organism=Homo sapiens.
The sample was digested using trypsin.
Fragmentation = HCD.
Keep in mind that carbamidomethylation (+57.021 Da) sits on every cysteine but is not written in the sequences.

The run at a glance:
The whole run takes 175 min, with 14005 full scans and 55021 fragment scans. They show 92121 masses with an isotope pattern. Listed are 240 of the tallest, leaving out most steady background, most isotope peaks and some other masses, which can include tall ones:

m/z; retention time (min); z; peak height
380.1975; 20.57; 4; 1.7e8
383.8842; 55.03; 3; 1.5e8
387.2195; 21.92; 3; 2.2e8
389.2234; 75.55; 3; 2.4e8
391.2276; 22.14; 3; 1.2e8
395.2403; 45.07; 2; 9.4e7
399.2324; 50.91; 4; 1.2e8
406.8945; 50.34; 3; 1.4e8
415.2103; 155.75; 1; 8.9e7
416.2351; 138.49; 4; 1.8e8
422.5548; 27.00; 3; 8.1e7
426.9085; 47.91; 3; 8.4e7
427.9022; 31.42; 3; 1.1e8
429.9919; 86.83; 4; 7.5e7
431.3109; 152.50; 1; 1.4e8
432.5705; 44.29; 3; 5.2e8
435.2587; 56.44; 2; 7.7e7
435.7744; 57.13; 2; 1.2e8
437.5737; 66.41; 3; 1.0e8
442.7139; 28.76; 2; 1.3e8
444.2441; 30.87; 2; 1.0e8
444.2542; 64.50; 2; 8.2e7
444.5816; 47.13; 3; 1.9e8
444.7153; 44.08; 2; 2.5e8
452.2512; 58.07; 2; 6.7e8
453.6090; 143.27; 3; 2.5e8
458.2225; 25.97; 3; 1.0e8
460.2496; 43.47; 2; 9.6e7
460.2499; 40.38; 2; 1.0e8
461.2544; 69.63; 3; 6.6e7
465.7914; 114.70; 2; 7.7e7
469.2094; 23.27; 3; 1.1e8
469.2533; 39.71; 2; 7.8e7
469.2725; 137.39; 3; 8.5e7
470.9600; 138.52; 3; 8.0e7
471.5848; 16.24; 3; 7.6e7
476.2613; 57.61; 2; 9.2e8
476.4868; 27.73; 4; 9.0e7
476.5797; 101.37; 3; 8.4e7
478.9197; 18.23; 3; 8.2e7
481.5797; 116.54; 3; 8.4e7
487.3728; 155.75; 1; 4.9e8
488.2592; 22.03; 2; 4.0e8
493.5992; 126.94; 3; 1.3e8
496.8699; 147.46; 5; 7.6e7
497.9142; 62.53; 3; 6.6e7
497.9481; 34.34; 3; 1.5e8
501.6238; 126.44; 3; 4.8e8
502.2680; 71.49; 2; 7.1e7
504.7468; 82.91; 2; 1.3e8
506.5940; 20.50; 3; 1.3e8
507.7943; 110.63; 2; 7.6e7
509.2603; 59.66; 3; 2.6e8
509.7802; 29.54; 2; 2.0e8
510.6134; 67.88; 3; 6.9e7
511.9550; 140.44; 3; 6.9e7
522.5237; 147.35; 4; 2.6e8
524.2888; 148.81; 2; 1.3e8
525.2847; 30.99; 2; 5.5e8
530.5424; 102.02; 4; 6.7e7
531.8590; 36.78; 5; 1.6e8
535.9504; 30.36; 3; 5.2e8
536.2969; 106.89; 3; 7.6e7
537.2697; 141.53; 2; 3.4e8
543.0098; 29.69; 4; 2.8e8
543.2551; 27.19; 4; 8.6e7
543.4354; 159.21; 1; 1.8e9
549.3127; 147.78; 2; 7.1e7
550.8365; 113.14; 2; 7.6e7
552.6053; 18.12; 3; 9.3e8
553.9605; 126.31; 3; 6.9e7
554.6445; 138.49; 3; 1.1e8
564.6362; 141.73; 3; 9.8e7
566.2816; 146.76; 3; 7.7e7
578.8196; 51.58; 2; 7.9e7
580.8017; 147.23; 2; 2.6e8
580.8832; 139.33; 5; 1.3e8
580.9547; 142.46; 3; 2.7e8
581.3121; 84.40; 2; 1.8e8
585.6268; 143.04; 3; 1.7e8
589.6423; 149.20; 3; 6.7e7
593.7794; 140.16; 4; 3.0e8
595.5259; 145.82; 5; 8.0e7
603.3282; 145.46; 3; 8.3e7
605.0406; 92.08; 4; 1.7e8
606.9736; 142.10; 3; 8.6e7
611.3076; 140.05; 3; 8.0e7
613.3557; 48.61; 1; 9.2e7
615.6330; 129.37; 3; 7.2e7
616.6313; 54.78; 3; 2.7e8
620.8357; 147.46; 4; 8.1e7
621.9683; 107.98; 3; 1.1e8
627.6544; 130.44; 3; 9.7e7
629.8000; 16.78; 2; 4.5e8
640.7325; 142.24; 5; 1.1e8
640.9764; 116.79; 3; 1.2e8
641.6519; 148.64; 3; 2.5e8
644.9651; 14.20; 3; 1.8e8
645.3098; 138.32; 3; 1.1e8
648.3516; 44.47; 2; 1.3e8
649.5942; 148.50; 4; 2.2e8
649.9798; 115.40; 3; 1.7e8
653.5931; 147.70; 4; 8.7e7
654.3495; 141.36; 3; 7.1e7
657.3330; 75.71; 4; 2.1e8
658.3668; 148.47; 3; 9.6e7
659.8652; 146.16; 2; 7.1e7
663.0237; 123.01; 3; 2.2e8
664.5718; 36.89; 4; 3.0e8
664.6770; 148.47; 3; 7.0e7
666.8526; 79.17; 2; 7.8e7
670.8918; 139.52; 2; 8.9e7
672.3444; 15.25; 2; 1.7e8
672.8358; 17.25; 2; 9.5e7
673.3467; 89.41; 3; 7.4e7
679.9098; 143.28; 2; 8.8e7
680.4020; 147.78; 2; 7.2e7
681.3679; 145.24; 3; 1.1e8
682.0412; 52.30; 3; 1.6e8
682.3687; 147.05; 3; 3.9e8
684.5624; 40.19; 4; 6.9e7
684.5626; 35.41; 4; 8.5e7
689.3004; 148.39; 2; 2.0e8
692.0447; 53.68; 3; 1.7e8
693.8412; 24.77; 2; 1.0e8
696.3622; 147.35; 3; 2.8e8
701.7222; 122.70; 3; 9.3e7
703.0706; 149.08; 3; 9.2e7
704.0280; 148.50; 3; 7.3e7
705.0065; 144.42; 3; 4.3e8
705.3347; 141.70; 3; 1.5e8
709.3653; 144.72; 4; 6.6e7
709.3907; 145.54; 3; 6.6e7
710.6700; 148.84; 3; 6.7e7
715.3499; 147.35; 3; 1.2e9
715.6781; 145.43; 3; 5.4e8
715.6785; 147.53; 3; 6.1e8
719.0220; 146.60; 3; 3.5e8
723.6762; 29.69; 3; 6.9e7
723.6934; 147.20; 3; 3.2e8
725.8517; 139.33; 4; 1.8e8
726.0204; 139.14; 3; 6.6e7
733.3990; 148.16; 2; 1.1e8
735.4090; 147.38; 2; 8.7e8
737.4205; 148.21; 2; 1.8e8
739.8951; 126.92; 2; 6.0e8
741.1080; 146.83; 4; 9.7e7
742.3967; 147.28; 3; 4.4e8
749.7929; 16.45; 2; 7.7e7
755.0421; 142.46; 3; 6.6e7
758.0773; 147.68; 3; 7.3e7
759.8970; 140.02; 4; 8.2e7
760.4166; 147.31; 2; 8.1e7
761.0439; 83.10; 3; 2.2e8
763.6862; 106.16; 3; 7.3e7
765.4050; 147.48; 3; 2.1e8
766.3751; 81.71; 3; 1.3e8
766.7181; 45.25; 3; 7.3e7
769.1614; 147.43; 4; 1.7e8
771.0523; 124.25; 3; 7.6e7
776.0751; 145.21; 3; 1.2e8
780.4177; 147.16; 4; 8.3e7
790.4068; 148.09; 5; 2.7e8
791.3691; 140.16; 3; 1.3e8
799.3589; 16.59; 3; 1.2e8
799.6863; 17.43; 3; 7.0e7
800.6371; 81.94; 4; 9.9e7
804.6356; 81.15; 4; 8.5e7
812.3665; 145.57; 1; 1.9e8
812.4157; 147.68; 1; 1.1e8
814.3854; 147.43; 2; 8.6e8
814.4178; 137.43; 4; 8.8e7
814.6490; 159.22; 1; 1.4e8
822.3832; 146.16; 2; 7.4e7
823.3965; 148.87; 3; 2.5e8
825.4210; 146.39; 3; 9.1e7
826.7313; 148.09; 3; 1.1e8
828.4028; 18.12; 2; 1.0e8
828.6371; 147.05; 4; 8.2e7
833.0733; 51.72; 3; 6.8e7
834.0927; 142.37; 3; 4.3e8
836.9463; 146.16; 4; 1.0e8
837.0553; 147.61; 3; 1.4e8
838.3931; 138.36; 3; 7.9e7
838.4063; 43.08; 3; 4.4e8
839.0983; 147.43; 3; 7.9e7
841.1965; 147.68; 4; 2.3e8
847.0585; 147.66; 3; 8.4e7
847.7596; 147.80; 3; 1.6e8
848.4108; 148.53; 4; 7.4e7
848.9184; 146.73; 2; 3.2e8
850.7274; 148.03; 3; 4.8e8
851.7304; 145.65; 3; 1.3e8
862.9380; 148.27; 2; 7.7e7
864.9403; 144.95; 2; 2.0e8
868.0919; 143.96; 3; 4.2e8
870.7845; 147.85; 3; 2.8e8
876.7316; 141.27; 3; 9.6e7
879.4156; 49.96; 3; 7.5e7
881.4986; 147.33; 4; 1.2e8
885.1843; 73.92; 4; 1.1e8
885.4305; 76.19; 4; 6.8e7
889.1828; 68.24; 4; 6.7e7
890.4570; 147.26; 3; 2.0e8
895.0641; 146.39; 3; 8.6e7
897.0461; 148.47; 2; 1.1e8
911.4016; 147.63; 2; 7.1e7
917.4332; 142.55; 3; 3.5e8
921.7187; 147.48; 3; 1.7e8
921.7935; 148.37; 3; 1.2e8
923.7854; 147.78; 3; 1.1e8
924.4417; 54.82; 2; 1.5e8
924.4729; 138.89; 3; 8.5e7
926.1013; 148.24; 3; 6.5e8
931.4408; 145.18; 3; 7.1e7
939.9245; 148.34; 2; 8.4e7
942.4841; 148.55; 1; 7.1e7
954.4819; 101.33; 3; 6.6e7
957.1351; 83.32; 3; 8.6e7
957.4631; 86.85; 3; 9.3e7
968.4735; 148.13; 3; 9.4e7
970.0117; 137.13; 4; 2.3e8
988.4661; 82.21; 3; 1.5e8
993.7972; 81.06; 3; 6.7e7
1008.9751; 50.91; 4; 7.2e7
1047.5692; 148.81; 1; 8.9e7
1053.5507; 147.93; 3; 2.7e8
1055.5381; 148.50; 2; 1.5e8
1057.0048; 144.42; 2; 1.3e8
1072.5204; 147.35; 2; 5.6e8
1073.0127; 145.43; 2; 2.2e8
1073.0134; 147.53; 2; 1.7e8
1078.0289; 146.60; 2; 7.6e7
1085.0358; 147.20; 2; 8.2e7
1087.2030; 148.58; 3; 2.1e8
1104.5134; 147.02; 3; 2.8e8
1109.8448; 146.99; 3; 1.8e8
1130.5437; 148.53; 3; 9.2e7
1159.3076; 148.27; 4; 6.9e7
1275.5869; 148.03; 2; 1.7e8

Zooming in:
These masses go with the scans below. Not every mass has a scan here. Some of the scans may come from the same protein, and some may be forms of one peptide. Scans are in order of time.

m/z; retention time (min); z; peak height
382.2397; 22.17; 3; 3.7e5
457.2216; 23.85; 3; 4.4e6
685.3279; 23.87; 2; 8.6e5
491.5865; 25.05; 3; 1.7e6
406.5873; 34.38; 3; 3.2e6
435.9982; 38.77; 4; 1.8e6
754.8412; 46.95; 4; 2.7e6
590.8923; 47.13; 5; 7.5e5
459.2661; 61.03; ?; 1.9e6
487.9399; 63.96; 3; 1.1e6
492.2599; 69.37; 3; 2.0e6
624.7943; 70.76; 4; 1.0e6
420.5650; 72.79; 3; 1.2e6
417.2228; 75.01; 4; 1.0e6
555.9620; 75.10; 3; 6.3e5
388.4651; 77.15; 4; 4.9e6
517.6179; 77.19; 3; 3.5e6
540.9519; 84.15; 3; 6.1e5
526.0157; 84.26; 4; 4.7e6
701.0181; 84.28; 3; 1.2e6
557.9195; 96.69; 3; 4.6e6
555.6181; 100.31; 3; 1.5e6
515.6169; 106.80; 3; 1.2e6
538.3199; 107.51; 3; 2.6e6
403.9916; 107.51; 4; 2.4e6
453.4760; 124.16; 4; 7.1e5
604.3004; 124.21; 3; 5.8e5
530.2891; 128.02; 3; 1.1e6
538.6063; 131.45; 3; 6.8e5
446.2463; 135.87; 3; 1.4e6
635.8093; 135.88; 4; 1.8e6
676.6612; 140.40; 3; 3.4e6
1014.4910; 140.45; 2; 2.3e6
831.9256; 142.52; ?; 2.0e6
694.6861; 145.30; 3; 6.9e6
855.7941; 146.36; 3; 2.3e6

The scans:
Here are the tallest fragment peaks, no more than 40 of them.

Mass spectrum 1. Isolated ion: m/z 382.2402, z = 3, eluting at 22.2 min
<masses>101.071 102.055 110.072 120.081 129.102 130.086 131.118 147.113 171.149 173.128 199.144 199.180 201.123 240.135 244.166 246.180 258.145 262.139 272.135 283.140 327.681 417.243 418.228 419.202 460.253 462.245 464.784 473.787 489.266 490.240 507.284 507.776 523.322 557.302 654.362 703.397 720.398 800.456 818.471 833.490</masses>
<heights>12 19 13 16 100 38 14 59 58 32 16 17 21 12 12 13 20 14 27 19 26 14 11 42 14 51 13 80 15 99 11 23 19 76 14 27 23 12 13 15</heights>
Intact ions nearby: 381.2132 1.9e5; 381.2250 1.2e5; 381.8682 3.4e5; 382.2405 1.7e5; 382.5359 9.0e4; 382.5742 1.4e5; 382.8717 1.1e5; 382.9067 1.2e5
Match: VVLISRSKDK, probability 0.99
Assigned peaks:
| m/z | ion |
|---|---|
| 129.102 | y1-18 |
| 473.787 | y8(2+) |
| 147.113 | y1 |
| 171.149 | a2 |
| 130.086 | y1-17 |
| 720.398 | y6 |
| 523.322 | y9(2+) |
| 199.144 | b2 |
| 833.490 | y7 |
| 262.139 | y2 |
| 417.243 | y7(2+) |
| 464.784 | y8-18(2+) |

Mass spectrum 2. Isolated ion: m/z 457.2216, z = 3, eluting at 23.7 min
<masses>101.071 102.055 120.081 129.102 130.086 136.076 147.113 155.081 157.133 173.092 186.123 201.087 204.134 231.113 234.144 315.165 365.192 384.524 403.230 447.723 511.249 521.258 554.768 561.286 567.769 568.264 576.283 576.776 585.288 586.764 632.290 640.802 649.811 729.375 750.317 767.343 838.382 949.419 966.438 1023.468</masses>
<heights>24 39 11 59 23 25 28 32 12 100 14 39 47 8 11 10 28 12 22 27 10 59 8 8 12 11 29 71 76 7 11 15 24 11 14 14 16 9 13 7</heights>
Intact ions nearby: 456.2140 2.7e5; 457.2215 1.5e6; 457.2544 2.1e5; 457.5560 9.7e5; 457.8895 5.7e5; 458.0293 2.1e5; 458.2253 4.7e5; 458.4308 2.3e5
Match: AEQFYRGDAQGK, probability 0.99
Assigned peaks:
| m/z | ion |
|---|---|
| 173.092 | a2 |
| 585.288 | y10(2+) |
| 576.776 | y10-17(2+) |
| 521.258 | y9(2+) |
| 129.102 | y1-18 |
| 204.134 | y2 |
| 201.087 | b2 |
| 102.055 | immonium E |
| 576.283 | y10-18(2+) |
| 147.113 | y1 |
| 447.723 | y8(2+) |
| 136.076 | immonium Y |
| 649.811 | y11(2+) |
| 101.071 | immonium Q |
| 130.086 | y1-17 |
| 403.230 | y4 |
| 640.802 | y11-18(2+) |
| 186.123 | y2-18 |
| 120.081 | immonium F |
| 315.165 | y3-17 |
| 949.419 | b8-18 |

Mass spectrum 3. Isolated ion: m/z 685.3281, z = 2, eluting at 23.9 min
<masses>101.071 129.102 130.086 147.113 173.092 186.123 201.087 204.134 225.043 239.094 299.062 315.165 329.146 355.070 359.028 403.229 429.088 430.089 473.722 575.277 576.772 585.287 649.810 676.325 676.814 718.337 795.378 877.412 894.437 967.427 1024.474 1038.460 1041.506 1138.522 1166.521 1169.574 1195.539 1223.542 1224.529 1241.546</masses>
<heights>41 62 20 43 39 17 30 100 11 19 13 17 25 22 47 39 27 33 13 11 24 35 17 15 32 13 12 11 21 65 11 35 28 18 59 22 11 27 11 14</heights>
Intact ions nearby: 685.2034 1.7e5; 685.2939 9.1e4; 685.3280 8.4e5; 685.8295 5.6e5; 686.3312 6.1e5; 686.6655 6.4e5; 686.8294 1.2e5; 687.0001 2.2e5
The same neutral mass as scan 2, at another charge and at about the same time. Shared peaks include scan 2's b2, y1, y2, y4, y10(2+) and y11(2+).
Match: AEQFYRGDAQGK, probability 0.99
Assigned peaks:
| m/z | ion |
|---|---|
| 204.134 | y2 |
| 967.427 | b8 |
| 129.102 | y1-18 |
| 1166.521 | b10 |
| 147.113 | y1 |
| 101.071 | immonium Q |
| 173.092 | a2 |
| 403.229 | y4 |
| 585.287 | y10(2+) |
| 1038.460 | b9 |
| 676.814 | precursor-17(2+) |
| 201.087 | b2 |
| 1041.506 | y9 |
| 1223.542 | b11 |
| 329.146 | b3 |
| 576.772 | y10-17(2+) |
| 1169.574 | y10 |
| 894.437 | y8 |
| 130.086 | y1-17 |
| 1138.522 | a10 |
| 649.810 | y11(2+) |
| 186.123 | y2-18 |
| 315.165 | y3-17 |
| 676.325 | precursor-18(2+) |
| 795.378 | b6 |
| 877.412 | y8-17 |
| 1024.474 | y9-17 |
| 575.277 | y6 |

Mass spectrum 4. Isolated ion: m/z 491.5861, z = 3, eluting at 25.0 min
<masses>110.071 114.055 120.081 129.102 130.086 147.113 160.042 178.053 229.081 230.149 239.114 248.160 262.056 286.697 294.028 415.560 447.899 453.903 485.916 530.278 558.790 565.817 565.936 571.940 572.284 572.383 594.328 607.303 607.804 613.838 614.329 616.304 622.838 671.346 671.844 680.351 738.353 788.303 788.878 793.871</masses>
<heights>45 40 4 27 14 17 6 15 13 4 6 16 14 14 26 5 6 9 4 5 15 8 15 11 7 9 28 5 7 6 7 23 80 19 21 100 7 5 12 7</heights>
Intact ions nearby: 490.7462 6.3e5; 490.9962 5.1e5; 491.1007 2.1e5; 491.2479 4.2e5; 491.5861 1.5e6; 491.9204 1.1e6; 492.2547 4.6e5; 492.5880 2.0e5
Match: (ac)-ADGGSERADGRIVK, probability 0.90
Assigned peaks:
| m/z | ion |
|---|---|
| 680.351 | y13(2+) |
| 622.838 | y12(2+) |
| 114.055 | b1 |
| 594.328 | y11(2+) |
| 129.102 | y1-18 |
| 671.844 | y13-17(2+) |
| 671.346 | y13-18(2+) |
| 147.113 | y1 |
| 130.086 | y1-17 |
| 286.697 | y5(2+) |
| 229.081 | b2 |
| 572.383 | y5 |
| 453.903 | y13(3+) |
| 565.817 | y10(2+) |
| 614.329 | y12-17(2+) |
| 613.838 | y12-18(2+) |
| 415.560 | y12(3+) |

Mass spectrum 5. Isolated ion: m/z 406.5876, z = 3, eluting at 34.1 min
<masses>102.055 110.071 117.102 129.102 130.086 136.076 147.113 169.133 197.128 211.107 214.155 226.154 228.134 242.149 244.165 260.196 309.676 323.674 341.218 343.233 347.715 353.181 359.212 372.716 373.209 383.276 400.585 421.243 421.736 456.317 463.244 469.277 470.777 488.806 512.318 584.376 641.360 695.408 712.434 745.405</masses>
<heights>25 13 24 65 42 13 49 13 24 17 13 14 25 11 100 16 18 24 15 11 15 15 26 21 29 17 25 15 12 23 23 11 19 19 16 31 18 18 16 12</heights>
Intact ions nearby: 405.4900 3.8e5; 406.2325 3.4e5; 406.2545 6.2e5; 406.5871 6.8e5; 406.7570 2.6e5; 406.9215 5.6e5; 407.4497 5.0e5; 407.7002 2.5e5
Match: QIHRQVPVLK, probability 0.90
Assigned peaks:
| m/z | ion |
|---|---|
| 129.102 | y1-18 |
| 147.113 | y1 |
| 130.086 | y1-17 |
| 373.209 | b6-17(2+) |
| 400.585 | precursor-18(3+) |
| 323.674 | b5-17(2+) |
| 456.317 | y4 |
| 372.716 | b6-18(2+) |
| 470.777 | b8-18(2+) |
| 488.806 | y8(2+) |
| 260.196 | y2 |
| 421.243 | b7-18(2+) |
| 110.071 | immonium H |
| 214.155 | a2 |
| 421.736 | b7-17(2+) |
| 745.405 | b6-17 |
| 242.149 | b2 |
Probably mixed in: VQQLVPK/2 at m/z 406.25, with b2 228.134, y2 244.165, y3 343.233, b4 469.277, y5 584.376, y6 712.434

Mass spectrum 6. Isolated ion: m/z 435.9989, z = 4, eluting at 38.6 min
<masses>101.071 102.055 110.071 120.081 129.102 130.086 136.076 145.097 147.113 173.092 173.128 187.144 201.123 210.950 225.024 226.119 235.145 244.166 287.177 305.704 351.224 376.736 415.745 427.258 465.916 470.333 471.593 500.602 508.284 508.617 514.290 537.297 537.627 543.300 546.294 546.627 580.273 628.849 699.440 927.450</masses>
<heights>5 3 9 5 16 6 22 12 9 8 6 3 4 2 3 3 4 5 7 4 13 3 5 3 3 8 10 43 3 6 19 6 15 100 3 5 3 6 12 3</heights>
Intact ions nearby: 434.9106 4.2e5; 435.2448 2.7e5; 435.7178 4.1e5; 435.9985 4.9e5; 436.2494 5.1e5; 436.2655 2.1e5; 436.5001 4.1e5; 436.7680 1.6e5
Match: LSQRPTVEELRERK, probability 0.90
Assigned peaks:
| m/z | ion |
|---|---|
| 543.300 | y13(3+) |
| 514.290 | y12(3+) |
| 129.102 | y1-18 |
| 351.224 | y5(2+) |
| 147.113 | y1 |
| 628.849 | y10(2+) |
| 173.128 | a2 |
| 130.086 | y1-17 |
| 415.745 | y6(2+) |
| 101.071 | immonium Q |
| 201.123 | b2 |
| 102.055 | immonium E |

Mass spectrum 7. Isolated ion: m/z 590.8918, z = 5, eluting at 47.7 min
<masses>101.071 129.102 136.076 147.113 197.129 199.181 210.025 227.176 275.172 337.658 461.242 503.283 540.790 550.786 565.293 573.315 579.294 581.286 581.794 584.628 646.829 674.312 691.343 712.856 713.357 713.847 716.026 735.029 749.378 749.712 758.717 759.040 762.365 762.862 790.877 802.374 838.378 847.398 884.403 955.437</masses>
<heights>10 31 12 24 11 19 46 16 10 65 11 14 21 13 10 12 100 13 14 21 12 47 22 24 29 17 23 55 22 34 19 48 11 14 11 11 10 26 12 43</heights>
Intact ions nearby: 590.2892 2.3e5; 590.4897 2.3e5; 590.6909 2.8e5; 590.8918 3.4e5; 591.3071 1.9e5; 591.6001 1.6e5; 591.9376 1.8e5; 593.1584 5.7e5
Match: unidentified

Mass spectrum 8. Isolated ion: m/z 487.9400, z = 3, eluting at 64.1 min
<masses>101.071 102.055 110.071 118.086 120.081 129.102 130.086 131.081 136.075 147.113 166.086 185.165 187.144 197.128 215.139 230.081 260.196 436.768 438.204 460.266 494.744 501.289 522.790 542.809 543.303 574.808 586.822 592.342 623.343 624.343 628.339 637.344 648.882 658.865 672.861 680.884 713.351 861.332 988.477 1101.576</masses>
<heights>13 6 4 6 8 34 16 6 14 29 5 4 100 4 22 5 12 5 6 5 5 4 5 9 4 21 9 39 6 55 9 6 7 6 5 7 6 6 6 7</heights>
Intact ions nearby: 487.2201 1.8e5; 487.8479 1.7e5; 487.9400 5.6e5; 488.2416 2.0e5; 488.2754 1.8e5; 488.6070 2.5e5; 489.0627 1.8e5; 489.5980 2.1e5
Match: TLVM(ox)EQRSQILK, probability 0.99
Assigned peaks:
| m/z | ion |
|---|---|
| 187.144 | y3(2+) |
| 624.343 | y10(2+) |
| 592.342 | y10-64(2+) |
| 129.102 | y1-18 |
| 147.113 | y1 |
| 215.139 | b2 |
| 574.808 | y9(2+) |
| 130.086 | y1-17 |
| 101.071 | immonium Q |
| 260.196 | y2 |
| 542.809 | y9-64(2+) |
| 680.884 | y11(2+) |
| 648.882 | y11-64(2+) |
| 102.055 | immonium E |
| 436.768 | y7(2+) |
| 197.128 | b2-18 |
| 501.289 | y8(2+) |

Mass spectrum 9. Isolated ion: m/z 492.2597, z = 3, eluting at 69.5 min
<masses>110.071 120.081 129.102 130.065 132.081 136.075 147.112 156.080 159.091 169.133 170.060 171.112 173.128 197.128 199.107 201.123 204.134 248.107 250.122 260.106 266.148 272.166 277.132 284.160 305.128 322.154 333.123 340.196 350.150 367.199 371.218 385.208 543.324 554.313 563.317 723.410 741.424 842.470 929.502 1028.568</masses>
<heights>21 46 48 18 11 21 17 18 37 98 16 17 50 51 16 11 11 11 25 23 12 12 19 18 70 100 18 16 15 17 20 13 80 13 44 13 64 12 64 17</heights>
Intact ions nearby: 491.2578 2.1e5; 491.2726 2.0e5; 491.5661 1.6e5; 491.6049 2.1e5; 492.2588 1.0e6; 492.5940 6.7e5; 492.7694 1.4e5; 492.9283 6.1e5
Match: WYPVSTPTPNKGK, probability 0.99
Assigned peaks:
| m/z | ion |
|---|---|
| 322.154 | a2 |
| 169.133 | internal PV-28 |
| 543.324 | y5 |
| 929.502 | y9 |
| 741.424 | y7 |
| 197.128 | internal PV |
| 129.102 | y1-18 |
| 563.317 | y11(2+) |
| 159.091 | immonium W |
| 136.075 | immonium Y |
| 371.218 | y7(2+) |
| 284.160 | internal PVS |
| 147.112 | y1 |
| 171.112 | internal TP-28 |
| 1028.568 | y10 |
| 199.107 | internal TP |
| 340.196 | internal PNK |
| 350.150 | b2 |
| 554.313 | y11-18(2+) |
| 385.208 | internal PVST |
| 723.410 | y7-18 |
| 266.148 | internal PVS-18 |
| 842.470 | y8 |
| 272.166 | y5(2+) |
| 204.134 | y2 |

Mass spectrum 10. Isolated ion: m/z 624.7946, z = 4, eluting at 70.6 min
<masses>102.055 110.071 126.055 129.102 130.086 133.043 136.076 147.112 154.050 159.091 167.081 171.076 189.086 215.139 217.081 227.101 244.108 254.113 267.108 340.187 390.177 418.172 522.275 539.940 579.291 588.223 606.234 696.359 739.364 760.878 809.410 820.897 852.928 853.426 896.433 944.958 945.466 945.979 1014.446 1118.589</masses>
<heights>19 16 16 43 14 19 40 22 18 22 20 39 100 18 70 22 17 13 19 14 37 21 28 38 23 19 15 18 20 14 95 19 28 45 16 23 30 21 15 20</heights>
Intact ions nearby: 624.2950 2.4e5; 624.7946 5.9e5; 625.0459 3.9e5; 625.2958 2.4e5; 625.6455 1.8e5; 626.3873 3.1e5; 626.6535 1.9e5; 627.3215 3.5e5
Match: SETSSNPSSPEICPNKEKPFMK as its M+2 isotope, probability 0.90
Assigned peaks:
| m/z | ion |
|---|---|
| 189.086 | a2 |
| 809.410 | y13(2+) |
| 217.081 | b2 |
| 853.426 | y14(2+) 13C |
| 129.102 | y1-18 |
| 539.940 | y13(3+) |
| 945.466 | y16(2+) 13C |
| 522.275 | y4 |
| 852.928 | y14(2+) |
| 944.958 | y16(2+) |
| 147.112 | y1 |
| 227.101 | internal PE |
| 1118.589 | y9 |
| 102.055 | immonium E |
| 588.223 | b6-18 |
| 133.043 | immonium C(cam) |
| 696.359 | y11(2+) |
| 896.433 | y15(2+) |
| 606.234 | b6 |
| 760.878 | y12(2+) |
| 340.187 | internal PEI |
| 130.086 | y1-17 |

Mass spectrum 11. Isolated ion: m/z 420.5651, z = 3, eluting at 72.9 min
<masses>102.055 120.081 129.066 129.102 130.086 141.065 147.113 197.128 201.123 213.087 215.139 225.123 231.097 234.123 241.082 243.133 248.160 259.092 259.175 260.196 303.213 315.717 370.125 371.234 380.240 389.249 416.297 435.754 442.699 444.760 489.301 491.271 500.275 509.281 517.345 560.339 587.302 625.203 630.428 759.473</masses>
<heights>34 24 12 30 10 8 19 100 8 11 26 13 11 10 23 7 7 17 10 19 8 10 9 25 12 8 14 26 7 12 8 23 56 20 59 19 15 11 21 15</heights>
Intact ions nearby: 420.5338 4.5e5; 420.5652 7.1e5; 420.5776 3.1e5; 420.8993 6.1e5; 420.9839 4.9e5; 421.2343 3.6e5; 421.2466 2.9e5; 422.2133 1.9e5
Match: ELEEEITLRK, probability 0.99
Assigned peaks:
| m/z | ion |
|---|---|
| 517.345 | y4 |
| 500.275 | y8-18(2+) |
| 102.055 | a1 |
| 129.102 | y1-18 |
| 215.139 | a2 |
| 435.754 | y7-18(2+) |
| 371.234 | y6-18(2+) |
| 241.082 | internal EE-18 |
| 630.428 | y5 |
| 509.281 | y8(2+) |
| 147.113 | y1 |
| 259.092 | internal EE |
| 759.473 | y6 |
| 416.297 | y3 |
| 225.123 | b2-18 |
| 444.760 | y7(2+) |
| 380.240 | y6(2+) |
| 231.097 | internal EE-28 |
| 130.086 | y1-17 |
| 259.175 | y4(2+) |
| 315.717 | y5(2+) |
| 303.213 | y2 |
| 243.133 | b2 |

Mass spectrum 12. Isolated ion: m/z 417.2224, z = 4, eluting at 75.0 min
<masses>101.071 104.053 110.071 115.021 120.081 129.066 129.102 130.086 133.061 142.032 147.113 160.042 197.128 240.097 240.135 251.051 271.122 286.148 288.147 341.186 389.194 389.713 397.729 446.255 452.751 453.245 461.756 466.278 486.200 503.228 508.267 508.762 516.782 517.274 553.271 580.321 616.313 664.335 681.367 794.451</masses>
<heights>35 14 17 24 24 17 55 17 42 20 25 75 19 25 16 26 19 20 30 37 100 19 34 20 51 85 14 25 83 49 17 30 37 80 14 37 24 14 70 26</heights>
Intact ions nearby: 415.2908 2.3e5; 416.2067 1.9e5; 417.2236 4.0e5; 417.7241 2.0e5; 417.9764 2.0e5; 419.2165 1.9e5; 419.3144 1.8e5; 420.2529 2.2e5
Match: KEMNIQQLTNYRK, probability 0.99
Assigned peaks:
| m/z | ion |
|---|---|
| 453.245 | y7-17(2+) |
| 486.200 | b4-17 |
| 517.274 | y8-17(2+) |
| 681.367 | y5 |
| 129.102 | y1-18 |
| 452.751 | y7-18(2+) |
| 503.228 | b4 |
| 580.321 | y4 |
| 516.782 | y8-18(2+) |
| 341.186 | y5(2+) |
| 101.071 | immonium Q |
| 397.729 | y6(2+) |
| 794.451 | y6 |
| 147.113 | y1 |
| 466.278 | y3 |
| 616.313 | b5 |
| 130.086 | y1-17 |
| 240.135 | b2-18 |
| 104.053 | immonium M |
| 461.756 | y7(2+) |
| 664.335 | y5-17 |

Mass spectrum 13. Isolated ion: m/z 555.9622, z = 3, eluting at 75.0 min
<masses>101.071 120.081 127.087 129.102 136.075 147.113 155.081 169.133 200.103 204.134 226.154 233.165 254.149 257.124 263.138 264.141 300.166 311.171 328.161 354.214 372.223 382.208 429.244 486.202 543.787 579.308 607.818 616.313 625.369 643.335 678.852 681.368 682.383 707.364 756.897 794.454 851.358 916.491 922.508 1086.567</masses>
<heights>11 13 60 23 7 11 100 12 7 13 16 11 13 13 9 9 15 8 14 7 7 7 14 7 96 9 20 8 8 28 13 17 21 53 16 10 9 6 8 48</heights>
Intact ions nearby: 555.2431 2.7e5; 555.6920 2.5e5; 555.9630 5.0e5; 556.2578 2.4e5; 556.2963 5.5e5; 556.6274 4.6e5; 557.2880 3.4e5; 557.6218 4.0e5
The same neutral mass as scan 12, at another charge and at about the same time. The peaks in common include scan 12's b5, y1, y5 and y6.
Match: KEMNIQQLTNYRK, probability 0.99
Assigned peaks:
| m/z | ion |
|---|---|
| 543.787 | b9(2+) |
| 1086.567 | b9 |
| 129.102 | y1-18 |
| 681.368 | y5 |
| 147.113 | y1 |
| 101.071 | immonium Q |
| 794.454 | y6 |
| 922.508 | y7 |
| 616.313 | b5 |
| 486.202 | b4-17 |
| 136.075 | immonium Y |

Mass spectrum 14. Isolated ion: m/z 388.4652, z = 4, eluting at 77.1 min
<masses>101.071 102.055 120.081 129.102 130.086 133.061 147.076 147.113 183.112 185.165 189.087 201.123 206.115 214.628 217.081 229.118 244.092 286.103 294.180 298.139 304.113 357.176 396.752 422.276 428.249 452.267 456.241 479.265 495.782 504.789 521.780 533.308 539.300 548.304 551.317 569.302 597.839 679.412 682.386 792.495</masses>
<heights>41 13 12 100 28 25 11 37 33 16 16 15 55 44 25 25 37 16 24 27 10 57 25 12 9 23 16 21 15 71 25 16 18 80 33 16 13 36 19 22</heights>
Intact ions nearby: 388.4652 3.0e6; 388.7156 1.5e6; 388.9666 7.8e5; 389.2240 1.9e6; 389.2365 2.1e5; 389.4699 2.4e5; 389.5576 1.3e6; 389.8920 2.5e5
Match: LDQVSSEIKEKFK, probability 0.99
Assigned peaks:
| m/z | ion |
|---|---|
| 129.102 | y1-18 |
| 548.304 | y9(2+) |
| 504.789 | y8(2+) |
| 357.176 | b3 |
| 101.071 | immonium Q |
| 147.113 | y1 |
| 244.092 | internal DQ |
| 679.412 | y5 |
| 551.317 | y4 |
| 130.086 | y1-17 |
| 396.752 | y6(2+) |
| 229.118 | b2 |
| 217.081 | internal SE |
| 294.180 | y2 |
| 452.267 | y7-18(2+) |
| 792.495 | y6 |
| 539.300 | y9-18(2+) |
| 189.087 | internal SE-28 |
| 533.308 | y4-18 |
| 286.103 | internal SSE-18 |
| 456.241 | b4 |
| 201.123 | a2 |
| 495.782 | y8-18(2+) |
| 597.839 | y10(2+) |
| 102.055 | immonium E |
| 422.276 | y3 |
| 120.081 | immonium F |
| 304.113 | internal SSE |
| 428.249 | a4 |

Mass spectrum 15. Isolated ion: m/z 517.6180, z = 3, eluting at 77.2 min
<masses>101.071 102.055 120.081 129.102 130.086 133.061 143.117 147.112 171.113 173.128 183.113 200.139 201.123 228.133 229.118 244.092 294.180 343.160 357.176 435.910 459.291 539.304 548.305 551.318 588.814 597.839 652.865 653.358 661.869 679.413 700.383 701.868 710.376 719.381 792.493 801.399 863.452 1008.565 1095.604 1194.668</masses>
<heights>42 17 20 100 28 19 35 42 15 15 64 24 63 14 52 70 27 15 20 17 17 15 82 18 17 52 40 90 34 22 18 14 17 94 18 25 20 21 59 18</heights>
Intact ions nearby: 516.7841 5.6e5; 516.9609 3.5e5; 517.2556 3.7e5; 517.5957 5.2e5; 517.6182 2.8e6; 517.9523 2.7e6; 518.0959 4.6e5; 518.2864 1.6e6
The same neutral mass as scan 14, in a different charge state and at about the same time. Recurring here: scan 14's b3, y1, y2, y4, y5, y6, y9(2+) and y10(2+).
Match: LDQVSSEIKEKFK, probability 0.99
Assigned peaks:
| m/z | ion |
|---|---|
| 129.102 | y1-18 |
| 719.381 | y12(2+) |
| 653.358 | y11-17(2+) |
| 548.305 | y9(2+) |
| 244.092 | internal DQ |
| 201.123 | a2 |
| 1095.604 | y9 |
| 229.118 | b2 |
| 597.839 | y10(2+) |
| 147.112 | y1 |
| 101.071 | immonium Q |
| 652.865 | y11-18(2+) |
| 661.869 | y11(2+) |
| 130.086 | y1-17 |
| 294.180 | y2 |
| 200.139 | internal QV-28 |
| 679.413 | y5 |
| 1008.565 | y8 |
| 357.176 | b3 |
| 120.081 | immonium F |
| 551.318 | y4 |
| 1194.668 | y10 |
| 792.493 | y6 |
| 710.376 | y12-18(2+) |
| 102.055 | immonium E |
| 343.160 | internal DQV |
| 539.304 | y9-18(2+) |
| 228.133 | internal QV |

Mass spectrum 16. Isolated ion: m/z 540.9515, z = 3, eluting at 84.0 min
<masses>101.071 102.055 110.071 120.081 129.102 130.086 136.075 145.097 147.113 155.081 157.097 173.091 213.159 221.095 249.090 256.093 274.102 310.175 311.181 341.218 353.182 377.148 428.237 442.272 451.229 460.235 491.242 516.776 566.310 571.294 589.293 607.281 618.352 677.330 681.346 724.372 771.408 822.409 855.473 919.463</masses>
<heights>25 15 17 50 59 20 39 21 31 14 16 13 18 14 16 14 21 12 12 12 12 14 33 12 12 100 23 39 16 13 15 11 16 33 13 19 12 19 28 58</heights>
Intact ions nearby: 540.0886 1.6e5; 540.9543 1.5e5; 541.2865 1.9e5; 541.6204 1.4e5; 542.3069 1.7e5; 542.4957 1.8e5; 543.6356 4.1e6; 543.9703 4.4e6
Match: M(ox)TQLVLPGM(ox)VERSK, probability 0.99
Assigned peaks:
| m/z | ion |
|---|---|
| 460.235 | y8(2+) |
| 129.102 | y1-18 |
| 919.463 | y8 |
| 516.776 | y9(2+) |
| 428.237 | y8-64(2+) |
| 147.113 | y1 |
| 101.071 | immonium Q |
| 130.086 | y1-17 |
| 822.409 | y7 |
| 213.159 | internal LV |
| 618.352 | y5 |
| 249.090 | b2 |
| 566.310 | y10(2+) |
| 589.293 | b5 |
| 102.055 | immonium E |
| 221.095 | a2 |
| 377.148 | b3 |
| 155.081 | internal PG |
| 571.294 | b5-18 |
| 451.229 | y8-18(2+) |
| 341.218 | internal QLV |

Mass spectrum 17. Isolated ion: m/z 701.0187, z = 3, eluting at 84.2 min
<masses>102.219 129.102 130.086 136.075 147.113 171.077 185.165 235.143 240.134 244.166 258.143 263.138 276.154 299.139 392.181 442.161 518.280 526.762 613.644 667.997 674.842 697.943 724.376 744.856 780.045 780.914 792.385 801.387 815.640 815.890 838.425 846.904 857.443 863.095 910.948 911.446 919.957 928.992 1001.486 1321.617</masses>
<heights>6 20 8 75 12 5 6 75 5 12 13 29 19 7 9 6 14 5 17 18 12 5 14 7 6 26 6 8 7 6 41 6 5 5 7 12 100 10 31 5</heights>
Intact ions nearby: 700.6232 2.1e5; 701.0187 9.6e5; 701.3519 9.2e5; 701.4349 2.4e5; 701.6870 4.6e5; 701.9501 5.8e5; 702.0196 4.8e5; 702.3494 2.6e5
Match: VYYDLVKERSSQDLEEK, probability 0.99
Assigned peaks:
| m/z | ion |
|---|---|
| 919.957 | y15(2+) |
| 235.143 | a2 |
| 136.075 | immonium Y |
| 838.425 | y14(2+) |
| 1001.486 | y16(2+) |
| 263.138 | b2 |
| 780.914 | y13(2+) |
| 129.102 | y1-18 |
| 276.154 | y2 |
| 667.997 | y16(3+) |
| 613.644 | y15(3+) |
| 724.376 | y12(2+) |
| 518.280 | y4 |
| 258.143 | y2-18 |
| 147.113 | y1 |
| 674.842 | y11(2+) |
| 911.446 | y15-17(2+) |
| 392.181 | internal YDL |
| 130.086 | y1-17 |
| 910.948 | y15-18(2+) |
| 442.161 | internal YYD |
| 792.385 | b13(2+) |

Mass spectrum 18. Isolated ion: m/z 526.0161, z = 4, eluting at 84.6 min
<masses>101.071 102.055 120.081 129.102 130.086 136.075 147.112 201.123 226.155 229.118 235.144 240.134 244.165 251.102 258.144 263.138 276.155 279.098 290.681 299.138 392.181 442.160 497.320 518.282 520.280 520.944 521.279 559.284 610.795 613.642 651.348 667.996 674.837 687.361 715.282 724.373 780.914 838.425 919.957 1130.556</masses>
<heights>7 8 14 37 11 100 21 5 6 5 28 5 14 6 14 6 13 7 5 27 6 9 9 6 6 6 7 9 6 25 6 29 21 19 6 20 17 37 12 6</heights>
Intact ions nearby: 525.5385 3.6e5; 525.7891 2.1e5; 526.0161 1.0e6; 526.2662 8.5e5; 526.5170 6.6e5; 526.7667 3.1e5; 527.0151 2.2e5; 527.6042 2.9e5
The same neutral mass as scan 17, at another charge and at about the same time. Recurring here: that scan's y4, y11(2+), y12(2+), y13(2+), y14(2+), y15(2+), y15(3+) and y16(3+).
Match: VYYDLVKERSSQDLEEK, probability 0.99
Assigned peaks:
| m/z | ion |
|---|---|
| 136.075 | immonium Y |
| 129.102 | y1-18 |
| 838.425 | y14(2+) |
| 667.996 | y16(3+) |
| 235.144 | a2 |
| 613.642 | y15(3+) |
| 674.837 | y11(2+) |
| 147.112 | y1 |
| 724.373 | y12(2+) |
| 780.914 | y13(2+) |
| 258.144 | y2-18 |
| 276.155 | y2 |
| 919.957 | y15(2+) |
| 130.086 | y1-17 |
| 559.284 | y14(3+) |
| 442.160 | internal YYD |
| 102.055 | immonium E |
| 101.071 | immonium Q |
| 279.098 | internal YD |
| 521.279 | y13(3+) 13C |
| 392.181 | internal YDL |
| 263.138 | b2 |
| 520.944 | y13(3+) |
| 251.102 | internal YD-28 |
| 518.282 | y4 |
| 610.795 | y10(2+) |
| 201.123 | internal DL-28 |
| 229.118 | internal DL |

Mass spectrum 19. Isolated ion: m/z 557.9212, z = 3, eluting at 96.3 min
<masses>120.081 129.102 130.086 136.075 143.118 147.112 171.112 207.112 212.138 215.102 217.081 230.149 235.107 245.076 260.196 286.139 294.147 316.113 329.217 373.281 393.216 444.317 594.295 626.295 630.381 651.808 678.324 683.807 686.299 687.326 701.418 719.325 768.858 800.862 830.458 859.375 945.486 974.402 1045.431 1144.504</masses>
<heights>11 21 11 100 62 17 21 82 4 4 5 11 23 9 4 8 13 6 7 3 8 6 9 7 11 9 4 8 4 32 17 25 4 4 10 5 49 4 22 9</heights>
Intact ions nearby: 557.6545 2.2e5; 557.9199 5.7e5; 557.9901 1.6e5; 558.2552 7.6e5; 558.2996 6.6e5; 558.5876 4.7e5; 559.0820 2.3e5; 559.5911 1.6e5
Match: AYADFYRNYDVM(ox)K, probability 0.99
Assigned peaks:
| m/z | ion |
|---|---|
| 136.075 | immonium Y |
| 207.112 | a2 |
| 687.326 | y11-64(2+) |
| 719.325 | y11(2+) |
| 235.107 | b2 |
| 129.102 | y1-18 |
| 147.112 | y1 |
| 294.147 | y2 |
| 230.149 | y2-64 |
| 130.086 | y1-17 |
| 120.081 | immonium F |
| 651.808 | y10-64(2+) |
| 594.295 | y9-64(2+) |
| 393.216 | y3 |
| 683.807 | y10(2+) |
| 626.295 | y9(2+) |
| 329.217 | y3-64 |
| 768.858 | y12-64(2+) |
| 800.862 | y12(2+) |
| 215.102 | internal DV |
Probably mixed in: AVDEAADALLK/2 at m/z 558.30, with b2 171.112, y2 260.196, b3 286.139, y3 373.281, y4 444.317, y6 630.381, y7 701.418, y8 830.458, y9 945.486

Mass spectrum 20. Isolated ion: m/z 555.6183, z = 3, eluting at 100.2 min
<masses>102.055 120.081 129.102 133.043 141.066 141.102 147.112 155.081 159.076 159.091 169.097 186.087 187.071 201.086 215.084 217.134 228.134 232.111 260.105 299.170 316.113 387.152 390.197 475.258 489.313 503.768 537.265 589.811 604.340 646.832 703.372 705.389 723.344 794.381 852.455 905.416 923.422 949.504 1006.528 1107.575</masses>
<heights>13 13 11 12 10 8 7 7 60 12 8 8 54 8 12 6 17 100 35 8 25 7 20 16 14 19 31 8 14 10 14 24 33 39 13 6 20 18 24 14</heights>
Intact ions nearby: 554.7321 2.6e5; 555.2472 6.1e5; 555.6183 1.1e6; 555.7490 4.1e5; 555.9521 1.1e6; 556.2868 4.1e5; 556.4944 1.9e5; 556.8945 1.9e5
Match: CVINATGPFTDSVRK, probability 0.99
Assigned peaks:
| m/z | ion |
|---|---|
| 232.111 | a2 |
| 159.076 | internal TG |
| 260.105 | b2 |
| 705.389 | y6 |
| 1006.528 | y9 |
| 503.768 | y9(2+) |
| 949.504 | y8 |
| 228.134 | internal IN |
| 475.258 | y8(2+) |
| 703.372 | y13(2+) |
| 604.340 | y5 |
| 1107.575 | y10 |
| 489.313 | y4 |
| 852.455 | y7 |
| 120.081 | immonium F |
| 133.043 | a1 |
| 129.102 | y1-18 |
| 646.832 | y12(2+) |
| 141.066 | internal TG-18 |
| 589.811 | y11(2+) |
| 299.170 | internal INA |
| 186.087 | internal NA |
| 147.112 | y1 |
| 155.081 | internal GP |

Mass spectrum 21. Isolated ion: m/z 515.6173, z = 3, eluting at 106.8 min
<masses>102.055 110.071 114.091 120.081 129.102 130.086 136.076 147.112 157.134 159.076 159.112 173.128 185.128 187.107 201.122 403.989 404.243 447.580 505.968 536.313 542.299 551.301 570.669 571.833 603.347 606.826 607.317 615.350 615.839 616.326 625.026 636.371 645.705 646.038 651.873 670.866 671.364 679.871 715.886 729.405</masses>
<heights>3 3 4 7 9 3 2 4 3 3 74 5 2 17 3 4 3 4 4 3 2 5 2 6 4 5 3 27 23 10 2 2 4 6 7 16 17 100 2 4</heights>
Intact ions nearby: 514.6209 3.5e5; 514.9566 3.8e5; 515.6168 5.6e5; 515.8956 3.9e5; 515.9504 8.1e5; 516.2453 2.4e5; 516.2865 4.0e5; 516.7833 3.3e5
Match: SVESALRQLEREK, probability 0.99
Assigned peaks:
| m/z | ion |
|---|---|
| 679.871 | y11(2+) |
| 159.112 | a2 |
| 615.350 | y10(2+) |
| 187.107 | b2 |
| 671.364 | y11-17(2+) |
| 670.866 | y11-18(2+) |
| 129.102 | y1-18 |
| 571.833 | y9(2+) |
| 729.405 | y12(2+) |
| 147.112 | y1 |
| 536.313 | y8(2+) |
| 102.055 | immonium E |
| 157.134 | internal AL-28 |
| 130.086 | y1-17 |
| 159.076 | internal SA |
| 185.128 | internal AL |

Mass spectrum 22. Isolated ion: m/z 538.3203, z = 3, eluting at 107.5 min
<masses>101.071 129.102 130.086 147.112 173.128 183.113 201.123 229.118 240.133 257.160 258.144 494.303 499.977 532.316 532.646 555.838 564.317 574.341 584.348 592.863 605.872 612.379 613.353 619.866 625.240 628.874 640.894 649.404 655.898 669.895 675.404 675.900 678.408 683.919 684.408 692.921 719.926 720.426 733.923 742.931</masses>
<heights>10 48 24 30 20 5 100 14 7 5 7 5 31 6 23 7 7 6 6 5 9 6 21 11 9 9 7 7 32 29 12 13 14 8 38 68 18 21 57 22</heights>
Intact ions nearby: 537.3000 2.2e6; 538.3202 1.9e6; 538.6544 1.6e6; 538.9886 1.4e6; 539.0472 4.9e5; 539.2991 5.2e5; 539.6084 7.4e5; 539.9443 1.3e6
Match: DLSLTRAARLQLQK, probability 0.90
Assigned peaks:
| m/z | ion |
|---|---|
| 201.123 | a2 |
| 692.921 | y12(2+) |
| 733.923 | b13(2+) |
| 129.102 | y1-18 |
| 684.408 | y12-17(2+) |
| 499.977 | y13(3+) |
| 147.112 | y1 |
| 669.895 | b12(2+) |
| 130.086 | y1-17 |
| 532.646 | precursor-17(3+) |
| 613.353 | b11(2+) |
| 229.118 | b2 |
| 101.071 | immonium Q |
| 683.919 | y12-18(2+) |
| 649.404 | y11(2+) |
| 258.144 | y2-17 |
| 640.894 | y11-17(2+) |
| 532.316 | precursor-18(3+) |
| 584.348 | y10-17(2+) |
| 592.863 | y10(2+) |
| 257.160 | y2-18 |

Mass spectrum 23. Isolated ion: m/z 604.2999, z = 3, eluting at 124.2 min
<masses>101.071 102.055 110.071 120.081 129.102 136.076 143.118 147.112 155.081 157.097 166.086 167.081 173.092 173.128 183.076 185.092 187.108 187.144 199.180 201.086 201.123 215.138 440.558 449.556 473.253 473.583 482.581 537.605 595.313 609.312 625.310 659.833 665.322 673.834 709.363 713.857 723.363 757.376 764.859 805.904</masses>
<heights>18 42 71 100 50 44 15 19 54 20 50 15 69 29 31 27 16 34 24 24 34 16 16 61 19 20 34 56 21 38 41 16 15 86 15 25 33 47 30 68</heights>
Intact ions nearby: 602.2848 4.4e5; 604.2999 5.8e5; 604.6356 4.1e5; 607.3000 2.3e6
Match: EAPSIENHFRVHEVF, probability 0.90
Assigned peaks:
| m/z | ion |
|---|---|
| 120.081 | immonium F |
| 110.071 | immonium H |
| 173.092 | a2 |
| 805.904 | y13(2+) |
| 537.605 | y13(3+) |
| 166.086 | y1 |
| 757.376 | y12(2+) |
| 102.055 | a1 |
| 183.076 | b2-18 |
| 764.859 | b13-18(2+) |
| 713.857 | y11(2+) |
| 201.086 | b2 |

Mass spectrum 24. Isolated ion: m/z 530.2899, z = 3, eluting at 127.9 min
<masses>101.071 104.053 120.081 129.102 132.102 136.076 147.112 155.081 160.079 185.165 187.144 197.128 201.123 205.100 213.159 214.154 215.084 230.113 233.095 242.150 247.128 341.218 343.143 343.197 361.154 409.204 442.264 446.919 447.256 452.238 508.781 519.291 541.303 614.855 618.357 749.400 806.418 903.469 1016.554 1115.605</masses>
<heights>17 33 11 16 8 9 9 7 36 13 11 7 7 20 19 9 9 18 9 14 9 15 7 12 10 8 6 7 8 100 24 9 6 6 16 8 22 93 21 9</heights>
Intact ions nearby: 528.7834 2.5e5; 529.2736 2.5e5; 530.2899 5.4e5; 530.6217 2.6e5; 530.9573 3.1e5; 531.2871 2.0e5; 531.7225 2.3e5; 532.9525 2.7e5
Match: MTQLVLPGMVERSK, probability 0.99
Assigned peaks:
| m/z | ion |
|---|---|
| 452.238 | y8(2+) |
| 903.469 | y8 |
| 104.053 | immonium M |
| 508.781 | y9(2+) |
| 806.418 | y7 |
| 1016.554 | y9 |
| 205.100 | a2 |
| 213.159 | internal LV |
| 230.113 | internal TQ |
| 101.071 | immonium Q |
| 618.357 | y5 |
| 129.102 | y1-18 |
| 341.218 | internal QLV |
| 242.150 | internal QL |
| 185.165 | internal LV-28 |
| 343.197 | internal TQL |
| 361.154 | b3 |
| 233.095 | b2 |
| 215.084 | b2-18 |
| 214.154 | internal QL-28 |
| 519.291 | y4 |
| 147.112 | y1 |
| 749.400 | y6 |
| 155.081 | internal PG |
| 343.143 | b3-18 |
| 442.264 | internal TQLV |
| 614.855 | y11(2+) |

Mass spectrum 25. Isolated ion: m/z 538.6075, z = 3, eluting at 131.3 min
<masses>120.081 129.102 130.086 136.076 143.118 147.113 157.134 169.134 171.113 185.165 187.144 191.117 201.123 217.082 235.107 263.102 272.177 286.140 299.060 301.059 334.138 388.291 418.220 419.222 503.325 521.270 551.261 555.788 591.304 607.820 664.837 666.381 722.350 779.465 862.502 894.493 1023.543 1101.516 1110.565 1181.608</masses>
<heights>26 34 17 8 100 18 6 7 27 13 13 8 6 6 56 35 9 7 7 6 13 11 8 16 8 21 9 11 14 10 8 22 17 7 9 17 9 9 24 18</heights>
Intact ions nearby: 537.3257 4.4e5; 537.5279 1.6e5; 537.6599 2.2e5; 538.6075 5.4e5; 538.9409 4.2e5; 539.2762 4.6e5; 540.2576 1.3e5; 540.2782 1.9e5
Match: AVDFASEDIYDKIK, probability 0.99
Assigned peaks:
| m/z | ion |
|---|---|
| 143.118 | a2 |
| 235.107 | internal DF-28 |
| 263.102 | internal DF |
| 129.102 | y1-18 |
| 171.113 | b2 |
| 120.081 | immonium F |
| 1110.565 | y9 |
| 666.381 | y5 |
| 1181.608 | y10 |
| 147.113 | y1 |
| 130.086 | y1-17 |
| 894.493 | y7 |
| 722.350 | y12(2+) |
| 591.304 | y10(2+) |
| 334.138 | internal DFA |
| 555.788 | y9(2+) |
| 388.291 | y3 |
| 1023.543 | y8 |
| 136.076 | immonium Y |
| 664.837 | y11(2+) |
| 779.465 | y6 |
| 286.140 | b3 |
| 217.082 | internal SE |

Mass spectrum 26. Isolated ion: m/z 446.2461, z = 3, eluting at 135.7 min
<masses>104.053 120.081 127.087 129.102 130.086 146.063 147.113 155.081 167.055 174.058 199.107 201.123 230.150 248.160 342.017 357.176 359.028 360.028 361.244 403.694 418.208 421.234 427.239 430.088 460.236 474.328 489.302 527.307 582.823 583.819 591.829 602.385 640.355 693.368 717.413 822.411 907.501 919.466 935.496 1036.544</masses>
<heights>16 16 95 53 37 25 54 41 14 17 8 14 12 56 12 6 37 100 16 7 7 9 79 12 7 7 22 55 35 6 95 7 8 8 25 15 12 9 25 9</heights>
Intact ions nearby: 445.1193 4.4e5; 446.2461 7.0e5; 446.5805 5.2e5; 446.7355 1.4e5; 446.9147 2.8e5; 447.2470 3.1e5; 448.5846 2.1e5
Match: GPEFREFLLTK, probability 0.99
Assigned peaks:
| m/z | ion |
|---|---|
| 591.829 | y9(2+) |
| 127.087 | a2 |
| 427.239 | y10(3+) |
| 248.160 | y2 |
| 527.307 | y8(2+) |
| 147.113 | y1 |
| 129.102 | y1-18 |
| 155.081 | b2 |
| 130.086 | y1-17 |
| 582.823 | y9-18(2+) |
| 120.081 | immonium F |
| 361.244 | y3 |
| 230.150 | y2-18 |
| 640.355 | y10(2+) |
| 474.328 | y4 |

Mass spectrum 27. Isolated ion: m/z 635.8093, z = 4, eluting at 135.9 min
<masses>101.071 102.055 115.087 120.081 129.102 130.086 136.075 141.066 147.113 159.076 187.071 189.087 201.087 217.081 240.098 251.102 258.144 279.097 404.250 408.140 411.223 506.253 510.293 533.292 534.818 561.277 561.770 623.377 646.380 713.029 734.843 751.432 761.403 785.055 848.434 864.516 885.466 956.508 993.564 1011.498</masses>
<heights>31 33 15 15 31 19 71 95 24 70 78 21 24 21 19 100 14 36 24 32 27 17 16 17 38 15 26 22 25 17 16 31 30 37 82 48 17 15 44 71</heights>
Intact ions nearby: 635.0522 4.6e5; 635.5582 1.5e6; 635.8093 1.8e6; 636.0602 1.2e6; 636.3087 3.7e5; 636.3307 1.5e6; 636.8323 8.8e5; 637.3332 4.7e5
Match: ADSEQLARSIAEEQYSDLEKEK as its M+1 isotope, probability 0.90
Assigned peaks:
| m/z | ion |
|---|---|
| 251.102 | internal YS |
| 848.434 | y7 |
| 187.071 | b2 |
| 136.075 | immonium Y |
| 1011.498 | y8 |
| 159.076 | a2 |
| 785.055 | y20(3+) |
| 102.055 | immonium E |
| 129.102 | y1-18 |
| 101.071 | immonium Q |
| 761.403 | y6 |
| 561.770 | y9-17(2+) |
| 646.380 | y5 |
| 404.250 | y3 |
| 201.087 | internal AE |
| 147.113 | y1 |
| 217.081 | internal SE |
| 189.087 | internal SE-28 |
| 130.086 | y1-17 |
| 713.029 | y18(3+) |
| 533.292 | y4 |
| 506.253 | y8(2+) |
| 734.843 | y12(2+) |
| 561.277 | y9-18(2+) |
| 258.144 | y2-18 |

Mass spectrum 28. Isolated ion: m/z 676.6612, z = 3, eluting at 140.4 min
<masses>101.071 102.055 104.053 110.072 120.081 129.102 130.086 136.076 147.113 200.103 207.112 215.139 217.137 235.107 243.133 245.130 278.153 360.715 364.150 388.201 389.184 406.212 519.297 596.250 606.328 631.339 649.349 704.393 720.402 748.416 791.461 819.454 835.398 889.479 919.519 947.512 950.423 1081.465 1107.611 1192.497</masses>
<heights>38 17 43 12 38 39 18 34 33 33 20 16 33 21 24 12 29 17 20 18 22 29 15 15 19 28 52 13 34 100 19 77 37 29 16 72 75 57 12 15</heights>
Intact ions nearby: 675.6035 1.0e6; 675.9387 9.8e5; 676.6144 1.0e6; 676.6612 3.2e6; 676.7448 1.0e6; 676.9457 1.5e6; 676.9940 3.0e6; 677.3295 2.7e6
Match: MRIFTVAQMDDNSIQMK, probability 0.99
Assigned peaks:
| m/z | ion |
|---|---|
| 748.416 | b6 |
| 819.454 | b7 |
| 950.423 | y8 |
| 947.512 | b8 |
| 1081.465 | y9 |
| 649.349 | b5 |
| 104.053 | immonium M |
| 129.102 | y1-18 |
| 120.081 | immonium F |
| 101.071 | immonium Q |
| 835.398 | y7 |
| 200.103 | internal AQ |
| 147.113 | y1 |
| 406.212 | y3 |
| 278.153 | y2 |
| 631.339 | b5-18 |
| 389.184 | y3-17 |
| 606.328 | y5 |
| 791.461 | a7 |
| 388.201 | y3-18 |
| 130.086 | y1-17 |
| 919.519 | a8 |
| 519.297 | y4 |
| 1192.497 | y10-17 |

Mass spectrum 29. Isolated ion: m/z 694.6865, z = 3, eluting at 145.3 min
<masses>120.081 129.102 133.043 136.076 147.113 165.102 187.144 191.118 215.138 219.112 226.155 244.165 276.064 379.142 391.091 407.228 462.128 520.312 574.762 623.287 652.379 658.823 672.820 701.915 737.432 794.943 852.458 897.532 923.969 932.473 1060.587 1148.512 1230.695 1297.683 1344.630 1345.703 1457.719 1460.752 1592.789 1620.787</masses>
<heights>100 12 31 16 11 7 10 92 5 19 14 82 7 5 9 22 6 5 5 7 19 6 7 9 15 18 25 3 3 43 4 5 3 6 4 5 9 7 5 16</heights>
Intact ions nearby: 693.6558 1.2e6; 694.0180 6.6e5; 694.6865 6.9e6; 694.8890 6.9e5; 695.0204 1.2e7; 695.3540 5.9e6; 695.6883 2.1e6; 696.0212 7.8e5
Match: AFCDDAVGLRFNPVLYPK, probability 0.99
Assigned peaks:
| m/z | ion |
|---|---|
| 120.081 | immonium F |
| 191.118 | a2 |
| 244.165 | y2 |
| 932.473 | y16(2+) |
| 133.043 | immonium C(cam) |
| 852.458 | y15(2+) |
| 407.228 | y3 |
| 219.112 | b2 |
| 652.379 | y11(2+) |
| 794.943 | y14(2+) |
| 136.076 | immonium Y |
| 737.432 | y13(2+) |
| 226.155 | y2-18 |
| 129.102 | y1-18 |
| 147.113 | y1 |
| 391.091 | internal CDD |
| 701.915 | y12(2+) |
| 276.064 | internal CD |
| 462.128 | internal CDDA |
| 520.312 | y4 |
| 379.142 | b3 |

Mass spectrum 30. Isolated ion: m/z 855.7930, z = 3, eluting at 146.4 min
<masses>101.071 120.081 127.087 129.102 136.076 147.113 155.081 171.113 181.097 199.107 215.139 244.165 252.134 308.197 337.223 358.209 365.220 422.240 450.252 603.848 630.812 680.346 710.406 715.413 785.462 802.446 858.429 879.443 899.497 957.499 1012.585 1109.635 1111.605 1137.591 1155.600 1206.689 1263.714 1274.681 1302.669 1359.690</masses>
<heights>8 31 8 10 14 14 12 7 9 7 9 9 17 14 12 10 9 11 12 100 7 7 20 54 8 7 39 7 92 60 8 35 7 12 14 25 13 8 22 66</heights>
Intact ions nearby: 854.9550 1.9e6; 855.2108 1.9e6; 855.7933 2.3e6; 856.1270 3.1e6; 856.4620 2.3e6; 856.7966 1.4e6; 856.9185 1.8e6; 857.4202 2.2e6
Match: VSVTAREDVPTFGPPLPSPPVFQK, probability 0.99
Assigned peaks:
| m/z | ion |
|---|---|
| 603.848 | y11(2+) |
| 899.497 | y8 |
| 1359.690 | b13 |
| 957.499 | b9 |
| 715.413 | y6 |
| 858.429 | b8 |
| 1109.635 | y10 |
| 120.081 | immonium F |
| 1206.689 | y11 |
| 1302.669 | b12 |
| 252.134 | internal GPP |
| 147.113 | y1 |
| 308.197 | internal PPL |
| 1155.600 | b11 |
| 1263.714 | y12 |
| 1137.591 | b11-18 |
| 450.252 | y8(2+) |
| 155.081 | internal GP |
| 422.240 | y3 |
| 129.102 | y1-18 |
| 358.209 | y6(2+) |
| 365.220 | internal GPPL |
| 181.097 | internal PT-18 |
| 1274.681 | a12 |
| 127.087 | internal GP-28 |
| 1012.585 | y9 |
| 101.071 | immonium Q |
| 802.446 | y7 |
| 680.346 | b13(2+) |
| 199.107 | internal PT |
| 171.113 | internal PT-28 |

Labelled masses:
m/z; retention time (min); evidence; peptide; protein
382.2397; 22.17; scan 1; VVLISRSKDK; HSD17B12
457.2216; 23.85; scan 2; AEQFYRGDAQGK; OGDHL
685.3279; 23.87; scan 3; AEQFYRGDAQGK; OGDHL
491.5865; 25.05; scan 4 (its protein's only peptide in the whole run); (ac)-ADGGSERADGRIVK; PSMD12 (rests on one peptide)
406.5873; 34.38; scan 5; QIHRQVPVLK; OGDHL
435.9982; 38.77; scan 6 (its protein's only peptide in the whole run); LSQRPTVEELRERK; PHACTR1 (rests on one peptide)
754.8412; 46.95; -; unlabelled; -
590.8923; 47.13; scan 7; unlabelled; -
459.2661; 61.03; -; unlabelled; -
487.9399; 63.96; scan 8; TLVM(ox)EQRSQILK; SLC12A5
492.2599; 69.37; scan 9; WYPVSTPTPNKGK; RASAL2
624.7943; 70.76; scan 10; SETSSNPSSPEICPNKEKPFMK as its M+2 isotope; RAP1GAP2
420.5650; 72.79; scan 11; ELEEEITLRK; ROCK2
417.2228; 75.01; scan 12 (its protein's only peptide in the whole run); KEMNIQQLTNYRK; CALB2 (rests on one peptide)
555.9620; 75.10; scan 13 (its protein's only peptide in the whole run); KEMNIQQLTNYRK; CALB2 (rests on one peptide)
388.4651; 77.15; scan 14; LDQVSSEIKEKFK; HSD17B12
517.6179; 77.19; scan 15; LDQVSSEIKEKFK; HSD17B12
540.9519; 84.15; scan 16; M(ox)TQLVLPGM(ox)VERSK; HSD17B12
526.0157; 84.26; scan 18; VYYDLVKERSSQDLEEK; OGDHL
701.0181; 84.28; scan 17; VYYDLVKERSSQDLEEK; OGDHL
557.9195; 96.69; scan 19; AYADFYRNYDVM(ox)K; COX6C
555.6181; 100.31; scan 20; CVINATGPFTDSVRK; GPD2
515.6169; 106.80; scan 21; SVESALRQLEREK; ROCK2
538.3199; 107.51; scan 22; DLSLTRAARLQLQK; CRTC1
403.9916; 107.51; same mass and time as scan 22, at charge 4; DLSLTRAARLQLQK; CRTC1
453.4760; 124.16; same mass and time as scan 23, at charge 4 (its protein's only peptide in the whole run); EAPSIENHFRVHEVF; C2orf69 (rests on one peptide)
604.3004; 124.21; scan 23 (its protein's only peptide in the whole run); EAPSIENHFRVHEVF; C2orf69 (rests on one peptide)
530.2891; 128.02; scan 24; MTQLVLPGMVERSK; HSD17B12
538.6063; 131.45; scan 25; AVDFASEDIYDKIK; HSD17B12
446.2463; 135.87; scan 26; GPEFREFLLTK; RAP1GAP2
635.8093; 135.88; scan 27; ADSEQLARSIAEEQYSDLEKEK as its M+1 isotope; ROCK2
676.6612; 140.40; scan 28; MRIFTVAQMDDNSIQMK; SLC12A5 (or a close relative)
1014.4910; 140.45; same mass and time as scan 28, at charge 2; MRIFTVAQMDDNSIQMK; SLC12A5 (or a close relative)
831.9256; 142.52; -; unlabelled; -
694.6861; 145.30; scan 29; AFCDDAVGLRFNPVLYPK; RAP1GAP2
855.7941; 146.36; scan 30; VSVTAREDVPTFGPPLPSPPVFQK; RAP1GAP2

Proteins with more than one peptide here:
- Scans 1, 14, 15, 16, 24 and 25: 4 peptides of Very-long-chain 3-oxoacyl-CoA reductase (HSD17B12, Q53GQ0). These scans cover residues 77-99, 106-119 and 168-181 of its 312 residues.
- Scans 2, 3, 5, 17 and 18: 3 peptides of 2-oxoglutarate dehydrogenase-like, mitochondrial (OGDHL, Q9ULD0). These scans cover residues 377-388, 516-525 and 894-910 of its 1010 residues.
- Scans 8 and 28: 2 peptides of Solute carrier family 12 member 5 (SLC12A5, Q9H2X9). These scans cover residues 879-895 and 929-940 of its 1139 residues. 1 of the peptides could also come from a close relative.
- Scans 10, 26, 29 and 30: 4 peptides of Rap1 GTPase-activating protein 2 (RAP1GAP2, Q684P5). These scans cover residues 226-243, 401-435 and 605-626 of its 730 residues.
- Scans 11, 21 and 27: 3 peptides of Rho-associated protein kinase 2 (ROCK2, O75116). These scans cover residues 483-505 and 922-943 of its 1388 residues.